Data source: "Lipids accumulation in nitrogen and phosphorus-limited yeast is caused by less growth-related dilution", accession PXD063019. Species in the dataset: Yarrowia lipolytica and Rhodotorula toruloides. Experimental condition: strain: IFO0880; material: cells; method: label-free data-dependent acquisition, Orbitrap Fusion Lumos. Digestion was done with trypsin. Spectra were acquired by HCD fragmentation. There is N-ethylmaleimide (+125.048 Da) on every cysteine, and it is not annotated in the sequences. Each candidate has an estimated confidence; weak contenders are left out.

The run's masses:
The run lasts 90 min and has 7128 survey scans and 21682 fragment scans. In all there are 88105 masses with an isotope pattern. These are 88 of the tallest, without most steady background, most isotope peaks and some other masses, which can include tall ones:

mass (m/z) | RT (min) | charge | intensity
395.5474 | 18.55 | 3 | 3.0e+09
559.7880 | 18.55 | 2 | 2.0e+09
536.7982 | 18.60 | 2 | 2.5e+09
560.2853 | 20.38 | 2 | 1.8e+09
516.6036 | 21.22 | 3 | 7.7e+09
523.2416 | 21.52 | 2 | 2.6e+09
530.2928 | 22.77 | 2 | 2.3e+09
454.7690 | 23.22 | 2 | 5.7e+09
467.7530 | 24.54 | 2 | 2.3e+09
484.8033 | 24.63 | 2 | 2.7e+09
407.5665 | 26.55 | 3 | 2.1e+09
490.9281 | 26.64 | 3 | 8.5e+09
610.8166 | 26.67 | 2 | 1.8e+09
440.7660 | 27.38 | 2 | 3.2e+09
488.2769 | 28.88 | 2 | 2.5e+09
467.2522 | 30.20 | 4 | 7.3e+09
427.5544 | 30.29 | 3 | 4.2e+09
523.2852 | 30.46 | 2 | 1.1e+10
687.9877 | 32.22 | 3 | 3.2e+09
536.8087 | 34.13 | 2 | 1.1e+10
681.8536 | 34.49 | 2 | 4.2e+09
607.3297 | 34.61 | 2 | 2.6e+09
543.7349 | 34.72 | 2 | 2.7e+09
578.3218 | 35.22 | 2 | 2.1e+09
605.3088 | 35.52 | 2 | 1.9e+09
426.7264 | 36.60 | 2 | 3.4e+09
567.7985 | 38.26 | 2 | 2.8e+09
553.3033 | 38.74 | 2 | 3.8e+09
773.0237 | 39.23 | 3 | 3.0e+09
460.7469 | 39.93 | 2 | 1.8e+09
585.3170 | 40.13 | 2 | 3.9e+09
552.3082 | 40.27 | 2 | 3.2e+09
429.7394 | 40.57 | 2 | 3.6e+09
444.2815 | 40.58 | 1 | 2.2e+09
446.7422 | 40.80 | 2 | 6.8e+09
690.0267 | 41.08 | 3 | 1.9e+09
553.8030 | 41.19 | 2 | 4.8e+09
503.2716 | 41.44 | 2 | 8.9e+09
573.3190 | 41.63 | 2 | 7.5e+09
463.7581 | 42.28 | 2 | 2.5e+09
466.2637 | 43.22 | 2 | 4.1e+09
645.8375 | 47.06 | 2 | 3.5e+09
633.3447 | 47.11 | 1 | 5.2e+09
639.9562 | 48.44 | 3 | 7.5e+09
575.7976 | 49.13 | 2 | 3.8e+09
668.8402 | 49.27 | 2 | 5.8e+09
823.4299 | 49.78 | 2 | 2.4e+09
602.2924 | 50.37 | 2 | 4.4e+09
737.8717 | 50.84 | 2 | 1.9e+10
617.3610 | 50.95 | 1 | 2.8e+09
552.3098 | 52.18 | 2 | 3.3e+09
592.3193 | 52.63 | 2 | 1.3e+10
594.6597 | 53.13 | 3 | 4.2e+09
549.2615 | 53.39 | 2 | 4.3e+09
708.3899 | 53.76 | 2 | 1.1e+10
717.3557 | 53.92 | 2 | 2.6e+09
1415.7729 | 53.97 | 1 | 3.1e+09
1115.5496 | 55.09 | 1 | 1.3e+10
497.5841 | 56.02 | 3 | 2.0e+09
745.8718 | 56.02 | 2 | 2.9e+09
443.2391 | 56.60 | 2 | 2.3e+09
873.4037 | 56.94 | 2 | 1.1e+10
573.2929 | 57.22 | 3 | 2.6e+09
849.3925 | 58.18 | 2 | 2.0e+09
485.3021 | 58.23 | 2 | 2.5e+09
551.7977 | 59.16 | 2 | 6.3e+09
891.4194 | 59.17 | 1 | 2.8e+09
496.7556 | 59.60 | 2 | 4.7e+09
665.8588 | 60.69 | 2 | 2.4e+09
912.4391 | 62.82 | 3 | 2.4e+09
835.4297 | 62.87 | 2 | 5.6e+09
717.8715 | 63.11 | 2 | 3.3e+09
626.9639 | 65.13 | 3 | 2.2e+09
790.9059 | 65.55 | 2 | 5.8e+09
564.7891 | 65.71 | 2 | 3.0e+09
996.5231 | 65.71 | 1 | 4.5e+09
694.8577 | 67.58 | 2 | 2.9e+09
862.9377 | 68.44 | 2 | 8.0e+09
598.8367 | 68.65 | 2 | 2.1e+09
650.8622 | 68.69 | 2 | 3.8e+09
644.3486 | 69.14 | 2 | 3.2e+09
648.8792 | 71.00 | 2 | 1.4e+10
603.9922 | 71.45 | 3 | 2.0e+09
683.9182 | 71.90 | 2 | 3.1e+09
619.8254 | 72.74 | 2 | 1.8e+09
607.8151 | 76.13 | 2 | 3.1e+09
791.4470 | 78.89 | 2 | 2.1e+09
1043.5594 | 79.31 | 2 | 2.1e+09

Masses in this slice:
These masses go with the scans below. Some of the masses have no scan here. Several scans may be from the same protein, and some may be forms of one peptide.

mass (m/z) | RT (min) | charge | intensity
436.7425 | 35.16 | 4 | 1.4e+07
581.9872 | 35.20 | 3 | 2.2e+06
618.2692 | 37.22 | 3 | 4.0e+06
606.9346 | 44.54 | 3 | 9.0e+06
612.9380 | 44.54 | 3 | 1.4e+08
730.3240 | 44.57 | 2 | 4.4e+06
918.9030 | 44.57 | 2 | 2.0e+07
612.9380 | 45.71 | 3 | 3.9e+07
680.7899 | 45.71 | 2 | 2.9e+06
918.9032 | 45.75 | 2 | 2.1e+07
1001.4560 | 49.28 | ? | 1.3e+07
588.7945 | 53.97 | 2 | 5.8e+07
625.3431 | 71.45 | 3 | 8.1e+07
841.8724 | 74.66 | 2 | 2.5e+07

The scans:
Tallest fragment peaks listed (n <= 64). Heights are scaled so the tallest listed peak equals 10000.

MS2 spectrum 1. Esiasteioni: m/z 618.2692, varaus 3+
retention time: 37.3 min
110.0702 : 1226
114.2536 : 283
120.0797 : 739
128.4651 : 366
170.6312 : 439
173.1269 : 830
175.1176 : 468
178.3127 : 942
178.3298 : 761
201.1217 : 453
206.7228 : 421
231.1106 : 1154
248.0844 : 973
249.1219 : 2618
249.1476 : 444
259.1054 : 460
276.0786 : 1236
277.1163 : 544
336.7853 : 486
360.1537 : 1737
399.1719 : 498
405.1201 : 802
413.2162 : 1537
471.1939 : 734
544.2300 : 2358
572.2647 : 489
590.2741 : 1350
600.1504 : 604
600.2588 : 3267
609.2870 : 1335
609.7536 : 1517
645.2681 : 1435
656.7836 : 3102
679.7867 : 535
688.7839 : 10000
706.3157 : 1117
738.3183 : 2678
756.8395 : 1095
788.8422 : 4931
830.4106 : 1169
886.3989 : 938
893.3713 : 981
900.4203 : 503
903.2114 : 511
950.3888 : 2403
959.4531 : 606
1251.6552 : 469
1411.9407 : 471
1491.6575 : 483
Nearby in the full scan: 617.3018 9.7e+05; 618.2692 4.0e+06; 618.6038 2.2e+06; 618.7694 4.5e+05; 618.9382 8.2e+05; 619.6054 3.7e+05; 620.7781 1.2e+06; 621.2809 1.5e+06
Ion assignments:
- H immonium, 110.07
- F immonium, 120.08
- TV-CO internal, 173.13
- y1, 175.12
- TV internal, 201.12
- a2, 249.12
- b2-H2O, 259.11
- b2, 277.12
- b3-H2O, 360.15
- y9++, 544.23
- y10++, 609.75
- y11++, 645.27
- y12-CH4SO++, 656.78
- y12++, 688.78
- y13-CH4SO++, 706.32
- y13++, 738.32
- y14-CH4SO++, 756.84
- y14++, 788.84
- y8-CH4SO, 886.40
- y7, 893.37
- y8, 950.39
Proposed peptides:
  EFTVSAMHGDM[+15.9949]EQAQR (99%)

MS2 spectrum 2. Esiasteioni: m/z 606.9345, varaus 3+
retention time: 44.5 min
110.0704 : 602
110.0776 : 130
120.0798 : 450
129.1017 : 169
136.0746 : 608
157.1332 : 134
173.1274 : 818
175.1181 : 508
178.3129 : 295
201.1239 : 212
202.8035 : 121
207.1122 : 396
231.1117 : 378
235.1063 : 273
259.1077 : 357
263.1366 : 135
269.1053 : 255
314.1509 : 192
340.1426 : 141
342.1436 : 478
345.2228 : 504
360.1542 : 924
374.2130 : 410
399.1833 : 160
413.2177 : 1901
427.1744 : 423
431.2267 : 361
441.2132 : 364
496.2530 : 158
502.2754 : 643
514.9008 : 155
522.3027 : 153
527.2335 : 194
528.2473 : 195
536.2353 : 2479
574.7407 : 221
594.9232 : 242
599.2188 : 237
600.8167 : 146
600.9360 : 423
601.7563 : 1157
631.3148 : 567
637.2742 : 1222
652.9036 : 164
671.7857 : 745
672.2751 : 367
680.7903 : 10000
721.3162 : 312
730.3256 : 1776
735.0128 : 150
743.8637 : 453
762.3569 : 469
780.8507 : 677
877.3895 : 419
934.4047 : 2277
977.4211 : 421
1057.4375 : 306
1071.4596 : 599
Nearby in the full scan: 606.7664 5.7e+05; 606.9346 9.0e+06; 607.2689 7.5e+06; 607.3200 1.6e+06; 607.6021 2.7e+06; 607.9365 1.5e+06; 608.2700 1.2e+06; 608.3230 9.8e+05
Ion assignments:
- H immonium, 110.07
- F immonium, 120.08
- TV-CO internal, 173.13
- y1, 175.12
- TV internal, 201.12
- a2, 231.11
- b2, 259.11
- MH internal, 269.11
- AMH internal, 340.14
- b3-H2O, 342.14
- b3, 360.15
- y3, 374.21
- SAMH internal, 427.17
- b4-H2O, 441.21
- y4, 502.28
- y9-H2O++, 527.23
- b5-H2O, 528.25
- y9++, 536.24
- precursor-H2O+++, 600.94
- y10++, 601.76
- y5, 631.31
- y11++, 637.27
- y12-H2O++, 671.79
- y12-NH3++, 672.28
- y12++, 680.79
- y13-H2O++, 721.32
- y13++, 730.33
- y6, 762.36
- y14++, 780.85
- y7, 877.39
- y8, 934.40
- b10, 1057.44
- y9, 1071.46
Proposed peptides:
  [-18.0106]-EFTVSAMHGDMEQAQR (70%)

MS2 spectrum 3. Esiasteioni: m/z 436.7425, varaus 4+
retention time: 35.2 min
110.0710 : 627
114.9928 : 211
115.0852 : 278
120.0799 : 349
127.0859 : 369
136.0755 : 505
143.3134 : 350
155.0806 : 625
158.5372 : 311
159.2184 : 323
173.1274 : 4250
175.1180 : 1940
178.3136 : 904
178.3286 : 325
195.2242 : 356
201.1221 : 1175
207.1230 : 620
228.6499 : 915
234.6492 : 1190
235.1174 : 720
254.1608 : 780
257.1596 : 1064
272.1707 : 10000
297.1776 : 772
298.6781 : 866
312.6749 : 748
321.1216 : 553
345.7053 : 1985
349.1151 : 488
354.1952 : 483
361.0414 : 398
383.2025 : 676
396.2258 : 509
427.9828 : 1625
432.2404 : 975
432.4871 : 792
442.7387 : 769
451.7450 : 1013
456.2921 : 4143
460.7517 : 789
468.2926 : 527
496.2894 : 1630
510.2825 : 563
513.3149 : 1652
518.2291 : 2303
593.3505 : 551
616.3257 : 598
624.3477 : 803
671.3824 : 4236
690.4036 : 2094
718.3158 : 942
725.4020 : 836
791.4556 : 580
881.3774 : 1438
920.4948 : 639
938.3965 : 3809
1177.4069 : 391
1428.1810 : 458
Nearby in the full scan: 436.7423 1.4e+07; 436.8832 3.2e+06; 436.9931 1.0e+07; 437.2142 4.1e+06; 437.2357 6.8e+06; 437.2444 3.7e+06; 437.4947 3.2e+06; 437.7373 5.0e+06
Ion assignments:
- H immonium, 110.07
- y1, 175.12
- y4++, 228.65
- b2, 254.16
- y5++, 297.18
- b5++, 312.67
- y6++, 345.71
- b6-H2O++, 354.20
- b3, 383.20
- y7++, 396.23
- precursor-H2O++++, 432.24
- precursor-NH3++++, 432.49
- y8-H2O++, 451.75
- y4, 456.29
- y8++, 460.75
- a4, 468.29
- b4, 496.29
- y9++, 510.28
- y5, 593.35
- y11-NH3++, 616.33
- b5, 624.35
- y6, 690.40
- b6, 725.40
- y7, 791.46
- y8, 920.49
Proposed peptides:
  PREIQTVETPHPAIR (99%)

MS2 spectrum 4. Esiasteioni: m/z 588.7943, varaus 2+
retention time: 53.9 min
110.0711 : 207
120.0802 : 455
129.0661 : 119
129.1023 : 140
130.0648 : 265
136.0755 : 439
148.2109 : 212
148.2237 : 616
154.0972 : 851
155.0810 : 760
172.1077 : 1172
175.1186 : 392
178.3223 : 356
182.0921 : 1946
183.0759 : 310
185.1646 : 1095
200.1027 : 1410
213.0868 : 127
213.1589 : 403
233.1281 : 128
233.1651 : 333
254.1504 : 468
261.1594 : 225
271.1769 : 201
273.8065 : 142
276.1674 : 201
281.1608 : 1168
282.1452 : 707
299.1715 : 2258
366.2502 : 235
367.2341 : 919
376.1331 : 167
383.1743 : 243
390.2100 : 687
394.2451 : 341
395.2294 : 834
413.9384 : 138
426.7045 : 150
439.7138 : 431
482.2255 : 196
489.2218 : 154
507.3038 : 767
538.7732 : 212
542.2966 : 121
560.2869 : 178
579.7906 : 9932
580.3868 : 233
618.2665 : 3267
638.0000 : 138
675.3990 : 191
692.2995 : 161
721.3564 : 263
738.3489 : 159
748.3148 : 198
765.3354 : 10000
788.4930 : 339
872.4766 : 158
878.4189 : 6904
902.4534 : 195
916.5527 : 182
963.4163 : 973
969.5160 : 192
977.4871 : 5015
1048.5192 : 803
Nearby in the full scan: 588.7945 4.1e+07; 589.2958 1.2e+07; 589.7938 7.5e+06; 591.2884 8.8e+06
Ion assignments:
- F immonium, 120.08
- a2, 172.11
- y1, 175.12
- b2-H2O, 182.09
- b2-NH3, 183.08
- VI-CO internal, 185.16
- b2, 200.10
- VI internal, 213.16
- IF-CO internal, 233.17
- IF internal, 261.16
- a3, 271.18
- y2, 276.17
- b3-H2O, 281.16
- b3-NH3, 282.15
- b3, 299.17
- FC internal, 376.13
- y5++, 383.17
- y3, 390.21
- b4-H2O, 394.25
- b4-NH3, 395.23
- y6++, 439.71
- b5-NH3, 542.30
- precursor-H2O++, 579.79
- y4, 618.27
- y5-NH3, 748.31
- y5, 765.34
- y6, 878.42
- y7, 977.49
- y8, 1048.52
Proposed peptides:
  QAVIFCNTR (99%)

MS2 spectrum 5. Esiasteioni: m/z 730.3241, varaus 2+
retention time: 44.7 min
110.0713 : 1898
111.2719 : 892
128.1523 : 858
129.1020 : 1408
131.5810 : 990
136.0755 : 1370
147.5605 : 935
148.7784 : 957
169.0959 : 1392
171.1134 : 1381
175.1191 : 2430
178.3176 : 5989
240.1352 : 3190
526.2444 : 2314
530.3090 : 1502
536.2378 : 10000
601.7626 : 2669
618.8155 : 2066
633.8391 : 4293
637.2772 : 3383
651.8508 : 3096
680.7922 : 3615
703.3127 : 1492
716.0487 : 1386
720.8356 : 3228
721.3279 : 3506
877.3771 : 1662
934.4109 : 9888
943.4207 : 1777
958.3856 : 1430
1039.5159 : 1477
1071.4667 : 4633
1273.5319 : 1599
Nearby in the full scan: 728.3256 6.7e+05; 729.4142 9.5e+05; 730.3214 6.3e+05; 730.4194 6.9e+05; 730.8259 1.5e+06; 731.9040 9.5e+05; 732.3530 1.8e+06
Ion assignments:
- H immonium, 110.07
- b2-H2O, 169.10
- y1, 175.12
- b3-H2O, 240.14
- b5, 526.24
- y9++, 536.24
- y10++, 601.76
- y11++, 637.28
- y12++, 680.79
- precursor-H2O++, 721.33
- y7, 877.38
- y8, 934.41
- b9, 958.39
- y9, 1071.47
- y11, 1273.53
Proposed peptides:
  VSAMHGDMEQAQR (99%)

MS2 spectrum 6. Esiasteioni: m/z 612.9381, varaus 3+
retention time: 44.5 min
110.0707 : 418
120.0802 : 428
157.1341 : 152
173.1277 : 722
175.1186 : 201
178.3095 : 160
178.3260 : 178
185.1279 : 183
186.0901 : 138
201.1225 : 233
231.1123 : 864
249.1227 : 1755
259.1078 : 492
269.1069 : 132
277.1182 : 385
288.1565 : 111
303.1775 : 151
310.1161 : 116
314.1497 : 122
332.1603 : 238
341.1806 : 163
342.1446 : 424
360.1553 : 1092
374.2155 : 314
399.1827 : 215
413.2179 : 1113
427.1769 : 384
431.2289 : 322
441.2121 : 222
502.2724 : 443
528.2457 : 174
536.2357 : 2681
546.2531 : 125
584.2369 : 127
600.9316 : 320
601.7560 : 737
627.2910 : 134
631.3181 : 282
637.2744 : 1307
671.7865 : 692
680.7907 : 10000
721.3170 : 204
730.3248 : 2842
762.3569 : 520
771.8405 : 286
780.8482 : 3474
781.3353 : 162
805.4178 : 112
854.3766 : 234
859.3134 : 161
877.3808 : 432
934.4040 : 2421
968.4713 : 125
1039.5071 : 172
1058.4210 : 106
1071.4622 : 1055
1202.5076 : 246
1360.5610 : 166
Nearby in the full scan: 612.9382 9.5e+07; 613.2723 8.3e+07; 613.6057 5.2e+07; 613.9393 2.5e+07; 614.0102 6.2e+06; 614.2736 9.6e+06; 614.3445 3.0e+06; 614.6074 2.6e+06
Against scan 1, this peptide measures about 15.99 Da lighter. Shared peaks include scan 1's b2 and y1. Moved by the same mass, divided by the ion's charge: scan 1's y7 to 877.38, y8 to 934.40, y9++ to 536.24, y10++ to 601.76, y11++ to 637.27.
Ion assignments:
- H immonium, 110.07
- F immonium, 120.08
- TV-CO internal, 173.13
- y1, 175.12
- TV internal, 201.12
- a2, 249.12
- b2-H2O, 259.11
- MH internal, 269.11
- b2, 277.12
- TVS internal, 288.16
- y2, 303.18
- HGD internal, 310.12
- b3-H2O, 360.16
- y3, 374.22
- SAMH internal, 427.18
- y4, 502.27
- y9++, 536.24
- b5-H2O, 546.25
- y10++, 601.76
- y5, 631.32
- y11++, 637.27
- y12-H2O++, 671.79
- y12++, 680.79
- y13-H2O++, 721.32
- y13++, 730.32
- y6, 762.36
- y14-H2O++, 771.84
- y14++, 780.85
- y15++, 854.38
- y7, 877.38
- y8, 934.40
- y9, 1071.46
- y10, 1202.51
- y12, 1360.56
Proposed peptides:
  EFTVSAMHGDMEQAQR (99%)

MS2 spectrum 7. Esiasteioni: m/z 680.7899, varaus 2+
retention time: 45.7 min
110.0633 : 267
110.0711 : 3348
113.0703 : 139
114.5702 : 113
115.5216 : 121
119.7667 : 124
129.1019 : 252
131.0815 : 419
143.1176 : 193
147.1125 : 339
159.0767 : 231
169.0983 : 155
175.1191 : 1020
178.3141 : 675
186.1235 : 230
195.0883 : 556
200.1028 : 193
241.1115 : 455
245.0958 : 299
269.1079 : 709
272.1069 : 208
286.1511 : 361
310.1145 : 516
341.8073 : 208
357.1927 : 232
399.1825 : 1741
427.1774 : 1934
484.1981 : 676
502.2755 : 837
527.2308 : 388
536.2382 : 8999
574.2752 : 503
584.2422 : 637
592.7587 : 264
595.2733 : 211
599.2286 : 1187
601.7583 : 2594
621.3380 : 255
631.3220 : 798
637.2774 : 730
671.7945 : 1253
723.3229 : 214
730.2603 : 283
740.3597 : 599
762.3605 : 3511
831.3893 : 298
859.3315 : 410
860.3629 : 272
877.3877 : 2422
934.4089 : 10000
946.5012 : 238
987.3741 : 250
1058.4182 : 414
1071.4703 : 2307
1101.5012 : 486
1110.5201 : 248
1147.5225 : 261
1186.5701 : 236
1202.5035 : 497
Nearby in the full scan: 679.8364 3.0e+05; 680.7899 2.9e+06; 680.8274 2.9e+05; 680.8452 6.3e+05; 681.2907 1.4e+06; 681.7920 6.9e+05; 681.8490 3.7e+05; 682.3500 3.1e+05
Relative to scan 5, this peptide measures about 99.07 Da lighter. Recurring here: scan 5's y1, y7, y8, y9, y9++, y10++ and y11++. Moved by the same mass: that scan's b5 to 427.18 (b4 here).
Ion assignments:
- H immonium, 110.07
- a2, 131.08
- b2, 159.08
- y1, 175.12
- HG internal, 195.09
- QA internal, 200.10
- MH-CO internal, 241.11
- MH internal, 269.11
- b3-H2O, 272.11
- y2-NH3, 286.15
- HGD internal, 310.11
- y3-NH3, 357.19
- a4, 399.18
- b4, 427.18
- b5, 484.20
- y4, 502.28
- y9-H2O++, 527.23
- y9++, 536.24
- y10-H2O++, 592.76
- b6, 599.23
- y10++, 601.76
- y5, 631.32
- y11++, 637.28
- precursor-H2O++, 671.79
- b7, 730.26
- y6, 762.36
- y7-NH3, 860.36
- y7, 877.39
- y8, 934.41
- b9, 987.37
- b10, 1058.42
- y9, 1071.47
- y10, 1202.50
Proposed peptides:
  SAMHGDMEQAQR (99%)

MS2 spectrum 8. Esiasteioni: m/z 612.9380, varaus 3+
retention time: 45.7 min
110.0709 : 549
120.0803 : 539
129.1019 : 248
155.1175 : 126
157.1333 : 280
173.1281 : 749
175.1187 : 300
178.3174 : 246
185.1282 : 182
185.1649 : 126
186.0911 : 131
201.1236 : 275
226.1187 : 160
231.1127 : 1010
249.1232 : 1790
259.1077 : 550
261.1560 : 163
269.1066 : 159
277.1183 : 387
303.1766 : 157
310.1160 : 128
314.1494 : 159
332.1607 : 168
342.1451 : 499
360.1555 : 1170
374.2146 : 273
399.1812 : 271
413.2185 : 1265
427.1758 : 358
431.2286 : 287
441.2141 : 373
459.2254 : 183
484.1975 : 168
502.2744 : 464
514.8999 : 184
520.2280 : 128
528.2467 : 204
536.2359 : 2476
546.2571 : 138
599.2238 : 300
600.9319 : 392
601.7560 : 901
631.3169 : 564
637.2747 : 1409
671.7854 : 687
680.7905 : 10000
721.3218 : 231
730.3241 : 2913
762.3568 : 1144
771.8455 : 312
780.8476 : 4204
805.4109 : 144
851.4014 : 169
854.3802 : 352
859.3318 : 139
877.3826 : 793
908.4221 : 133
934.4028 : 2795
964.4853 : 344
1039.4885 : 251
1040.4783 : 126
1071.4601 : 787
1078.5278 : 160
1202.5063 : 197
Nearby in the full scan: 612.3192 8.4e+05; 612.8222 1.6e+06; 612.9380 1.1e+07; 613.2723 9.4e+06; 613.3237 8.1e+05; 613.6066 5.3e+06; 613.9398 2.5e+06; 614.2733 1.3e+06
The same precursor as scan 6. The peaks in common include scan 6's y9++, y10, y10++, y11++, y12++, y13++, y14++ and y15++.
Ion assignments:
- H immonium, 110.07
- F immonium, 120.08
- TV-CO internal, 173.13
- y1, 175.12
- TV internal, 201.12
- a2, 249.12
- b2-H2O, 259.11
- MH internal, 269.11
- b2, 277.12
- y2, 303.18
- HGD internal, 310.12
- b3-H2O, 360.16
- y3, 374.21
- SAMH internal, 427.18
- b4-H2O, 459.23
- y4, 502.27
- y9++, 536.24
- b5-H2O, 546.26
- y10++, 601.76
- y5, 631.32
- y11++, 637.27
- y12-H2O++, 671.79
- y12++, 680.79
- y13-H2O++, 721.32
- y13++, 730.32
- y6, 762.36
- y14-H2O++, 771.85
- y14++, 780.85
- y15++, 854.38
- y7, 877.38
- y8, 934.40
- y9, 1071.46
- y10, 1202.51
Proposed peptides:
  EFTVSAMHGDMEQAQR (99%)

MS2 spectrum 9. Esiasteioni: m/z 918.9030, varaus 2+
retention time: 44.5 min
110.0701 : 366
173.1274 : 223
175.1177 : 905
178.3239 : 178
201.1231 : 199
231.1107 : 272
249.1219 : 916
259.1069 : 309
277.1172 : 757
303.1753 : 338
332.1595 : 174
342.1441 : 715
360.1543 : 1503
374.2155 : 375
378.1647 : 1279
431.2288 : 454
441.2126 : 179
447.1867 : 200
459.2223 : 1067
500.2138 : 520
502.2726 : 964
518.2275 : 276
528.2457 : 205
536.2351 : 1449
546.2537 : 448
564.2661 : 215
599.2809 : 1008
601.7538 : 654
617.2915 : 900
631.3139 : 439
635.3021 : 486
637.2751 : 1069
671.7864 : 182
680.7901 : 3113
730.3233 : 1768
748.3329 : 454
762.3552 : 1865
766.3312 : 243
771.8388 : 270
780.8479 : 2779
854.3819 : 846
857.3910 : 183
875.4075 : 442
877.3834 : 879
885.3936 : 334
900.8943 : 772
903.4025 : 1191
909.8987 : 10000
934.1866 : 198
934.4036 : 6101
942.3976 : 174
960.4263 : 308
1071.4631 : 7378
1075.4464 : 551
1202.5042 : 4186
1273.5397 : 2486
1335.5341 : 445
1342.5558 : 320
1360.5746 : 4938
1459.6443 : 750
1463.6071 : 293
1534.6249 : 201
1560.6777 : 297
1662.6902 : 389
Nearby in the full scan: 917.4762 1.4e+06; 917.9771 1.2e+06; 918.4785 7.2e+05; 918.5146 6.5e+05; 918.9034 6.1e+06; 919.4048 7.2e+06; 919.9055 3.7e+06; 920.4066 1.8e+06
The same neutral mass as scan 8, in a different charge state. Recurring here: that scan's y9++, y10, y10++, y11++, y12++, y13++, y14++ and y15++.
Ion assignments:
- H immonium, 110.07
- TV-CO internal, 173.13
- y1, 175.12
- TV internal, 201.12
- a2, 249.12
- b2-H2O, 259.11
- b2, 277.12
- y2, 303.18
- b3-H2O, 360.15
- y3, 374.22
- b3, 378.16
- b4-H2O, 459.22
- y4, 502.27
- y9++, 536.24
- b5-H2O, 546.25
- b5, 564.27
- y10++, 601.75
- b6-H2O, 617.29
- y5, 631.31
- b6, 635.30
- y11++, 637.28
- y12-H2O++, 671.79
- y12++, 680.79
- y13++, 730.32
- b7-H2O, 748.33
- y6, 762.36
- y14-H2O++, 771.84
- y14++, 780.85
- y15++, 854.38
- a8, 875.41
- y7, 877.38
- b8-H2O, 885.39
- b8, 903.40
- precursor-H2O++, 909.90
- y8, 934.40
- b9, 960.43
- y9, 1071.46
- b10, 1075.45
- y10, 1202.50
- y11, 1273.54
- b12, 1335.53
- y12-H2O, 1342.56
- y12, 1360.57
- y13, 1459.64
- b13, 1463.61
- b14, 1534.62
- y14, 1560.68
- b15, 1662.69
Proposed peptides:
  EFTVSAMHGDMEQAQR (99%)

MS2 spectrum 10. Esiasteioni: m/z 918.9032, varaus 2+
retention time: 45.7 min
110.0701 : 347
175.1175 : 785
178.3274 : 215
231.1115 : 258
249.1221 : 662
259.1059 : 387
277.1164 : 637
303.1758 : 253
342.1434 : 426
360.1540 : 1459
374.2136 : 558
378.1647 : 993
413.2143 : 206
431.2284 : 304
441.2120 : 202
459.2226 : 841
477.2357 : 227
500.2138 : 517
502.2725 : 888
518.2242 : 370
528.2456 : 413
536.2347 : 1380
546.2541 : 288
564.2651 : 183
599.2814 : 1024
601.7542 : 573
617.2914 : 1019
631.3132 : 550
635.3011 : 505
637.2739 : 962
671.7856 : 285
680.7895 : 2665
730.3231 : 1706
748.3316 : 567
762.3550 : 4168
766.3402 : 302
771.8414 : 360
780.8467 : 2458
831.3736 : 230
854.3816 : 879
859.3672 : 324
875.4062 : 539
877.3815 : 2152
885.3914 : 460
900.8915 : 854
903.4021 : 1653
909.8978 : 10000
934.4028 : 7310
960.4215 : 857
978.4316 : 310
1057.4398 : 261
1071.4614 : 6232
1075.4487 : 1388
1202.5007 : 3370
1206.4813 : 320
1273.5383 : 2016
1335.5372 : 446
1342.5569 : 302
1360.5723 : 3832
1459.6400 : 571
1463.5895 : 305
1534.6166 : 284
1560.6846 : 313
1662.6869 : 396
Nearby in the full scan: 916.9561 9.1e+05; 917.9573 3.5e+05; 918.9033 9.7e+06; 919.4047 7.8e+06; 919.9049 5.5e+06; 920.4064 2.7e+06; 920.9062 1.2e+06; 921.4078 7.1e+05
Same neutral mass as scan 8, at another charge and at about the same time. Recurring here: scan 8's y9++, y10, y10++, y11++, y12++, y13++, y14++ and y15++.
Ion assignments:
- H immonium, 110.07
- y1, 175.12
- a2, 249.12
- b2-H2O, 259.11
- b2, 277.12
- y2, 303.18
- b3-H2O, 360.15
- y3, 374.21
- b3, 378.16
- b4-H2O, 459.22
- b4, 477.24
- y4, 502.27
- y9++, 536.23
- b5-H2O, 546.25
- b5, 564.27
- y10++, 601.75
- b6-H2O, 617.29
- y5, 631.31
- b6, 635.30
- y11++, 637.27
- y12-H2O++, 671.79
- y12++, 680.79
- y13++, 730.32
- b7-H2O, 748.33
- y6, 762.36
- b7, 766.34
- y14-H2O++, 771.84
- y14++, 780.85
- y15++, 854.38
- y7-H2O, 859.37
- a8, 875.41
- y7, 877.38
- b8-H2O, 885.39
- b8, 903.40
- precursor-H2O++, 909.90
- y8, 934.40
- b9, 960.42
- b10-H2O, 1057.44
- y9, 1071.46
- b10, 1075.45
- y10, 1202.50
- b11, 1206.48
- y11, 1273.54
- b12, 1335.54
- y12-H2O, 1342.56
- y12, 1360.57
- y13, 1459.64
- b13, 1463.59
- b14, 1534.62
- y14, 1560.68
- b15, 1662.69
Proposed peptides:
  EFTVSAMHGDMEQAQR (99%)

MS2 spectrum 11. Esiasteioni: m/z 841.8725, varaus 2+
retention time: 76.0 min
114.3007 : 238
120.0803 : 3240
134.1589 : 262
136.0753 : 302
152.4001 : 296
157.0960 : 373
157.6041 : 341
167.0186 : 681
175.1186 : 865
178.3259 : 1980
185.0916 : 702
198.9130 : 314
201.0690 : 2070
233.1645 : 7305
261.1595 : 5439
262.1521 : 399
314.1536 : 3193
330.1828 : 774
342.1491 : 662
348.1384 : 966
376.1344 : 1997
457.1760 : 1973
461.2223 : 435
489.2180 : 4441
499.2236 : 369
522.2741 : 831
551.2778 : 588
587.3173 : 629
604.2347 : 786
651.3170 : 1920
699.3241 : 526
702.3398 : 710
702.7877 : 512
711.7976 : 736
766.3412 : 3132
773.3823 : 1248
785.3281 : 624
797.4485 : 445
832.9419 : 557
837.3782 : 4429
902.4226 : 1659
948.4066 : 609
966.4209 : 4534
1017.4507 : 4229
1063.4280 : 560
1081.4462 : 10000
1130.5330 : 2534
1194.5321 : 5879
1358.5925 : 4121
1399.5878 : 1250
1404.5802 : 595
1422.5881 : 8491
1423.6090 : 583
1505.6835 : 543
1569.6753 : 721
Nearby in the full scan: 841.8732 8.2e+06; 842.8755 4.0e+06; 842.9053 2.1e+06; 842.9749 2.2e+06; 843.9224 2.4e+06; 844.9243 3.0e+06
Ion assignments:
- F immonium, 120.08
- y1, 175.12
- a2, 233.16
- b2, 261.16
- y2, 262.15
- CL-CO internal, 314.15
- CL internal, 342.15
- FC-CO internal, 348.14
- FC internal, 376.13
- CLD internal, 457.18
- a3, 461.22
- b3, 489.22
- y4, 522.27
- y5-CH4SO, 587.32
- y5, 651.32
- b5-H2O, 699.32
- y6-CH4SO, 702.34
- y11-H2O++, 702.79
- y11++, 711.80
- y6, 766.34
- y7-CH4SO, 773.38
- y12++, 785.33
- y7, 837.38
- y8-CH4SO, 902.42
- y8-H2O, 948.41
- y8, 966.42
- y9-CH4SO, 1017.45
- y9-H2O, 1063.43
- y9, 1081.45
- y10-CH4SO, 1130.53
- y10, 1194.53
- y11-CH4SO, 1358.59
- y11-H2O, 1404.58
- y11, 1422.59
Proposed peptides:
  IFCLDEADEM[+15.9949]LSR (99%)

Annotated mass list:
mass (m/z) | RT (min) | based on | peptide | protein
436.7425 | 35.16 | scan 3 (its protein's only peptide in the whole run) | PREIQTVETPHPAIR | Fe2OG dioxygenase domain-containing protein (A0A2S9ZYV7) (rests on one peptide)
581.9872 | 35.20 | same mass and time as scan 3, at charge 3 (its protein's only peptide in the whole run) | PREIQTVETPHPAIR | Fe2OG dioxygenase domain-containing protein (A0A2S9ZYV7) (rests on one peptide)
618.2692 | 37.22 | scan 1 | EFTVSAMHGDM[+15.9949]EQAQR | ATP-dependent RNA helicase eIF4A (A0A0K3CGW5)
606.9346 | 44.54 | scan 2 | [-18.0106]-EFTVSAMHGDMEQAQR (uncertain) | ATP-dependent RNA helicase eIF4A (A0A0K3CGW5), if the peptide is right
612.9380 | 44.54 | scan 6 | EFTVSAMHGDMEQAQR | ATP-dependent RNA helicase eIF4A (A0A0K3CGW5)
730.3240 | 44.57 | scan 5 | VSAMHGDMEQAQR | ATP-dependent RNA helicase eIF4A (A0A0K3CGW5)
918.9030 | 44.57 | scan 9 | EFTVSAMHGDMEQAQR | ATP-dependent RNA helicase eIF4A (A0A0K3CGW5)
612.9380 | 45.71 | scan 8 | EFTVSAMHGDMEQAQR | ATP-dependent RNA helicase eIF4A (A0A0K3CGW5)
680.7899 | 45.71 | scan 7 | SAMHGDMEQAQR | ATP-dependent RNA helicase eIF4A (A0A0K3CGW5)
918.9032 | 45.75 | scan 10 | EFTVSAMHGDMEQAQR | ATP-dependent RNA helicase eIF4A (A0A0K3CGW5)
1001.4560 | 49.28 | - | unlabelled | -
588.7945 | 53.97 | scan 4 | QAVIFCNTR | ATP-dependent RNA helicase eIF4A (A0A0K3CGW5)
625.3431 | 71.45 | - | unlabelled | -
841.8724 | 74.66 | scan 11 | IFCLDEADEM[+15.9949]LSR | ATP-dependent RNA helicase eIF4A (A0A0K3CGW5)

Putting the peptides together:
- Scans 1, 4, 5, 6, 7, 8, 9, 10 and 11: 5 peptides of ATP-dependent RNA helicase eIF4A (FGENESH: predicted gene_4.63, A0A0K3CGW5). These scans cover residues 188-200, 284-292 and 306-321 of its 416 residues. Scan 2 may belong here too.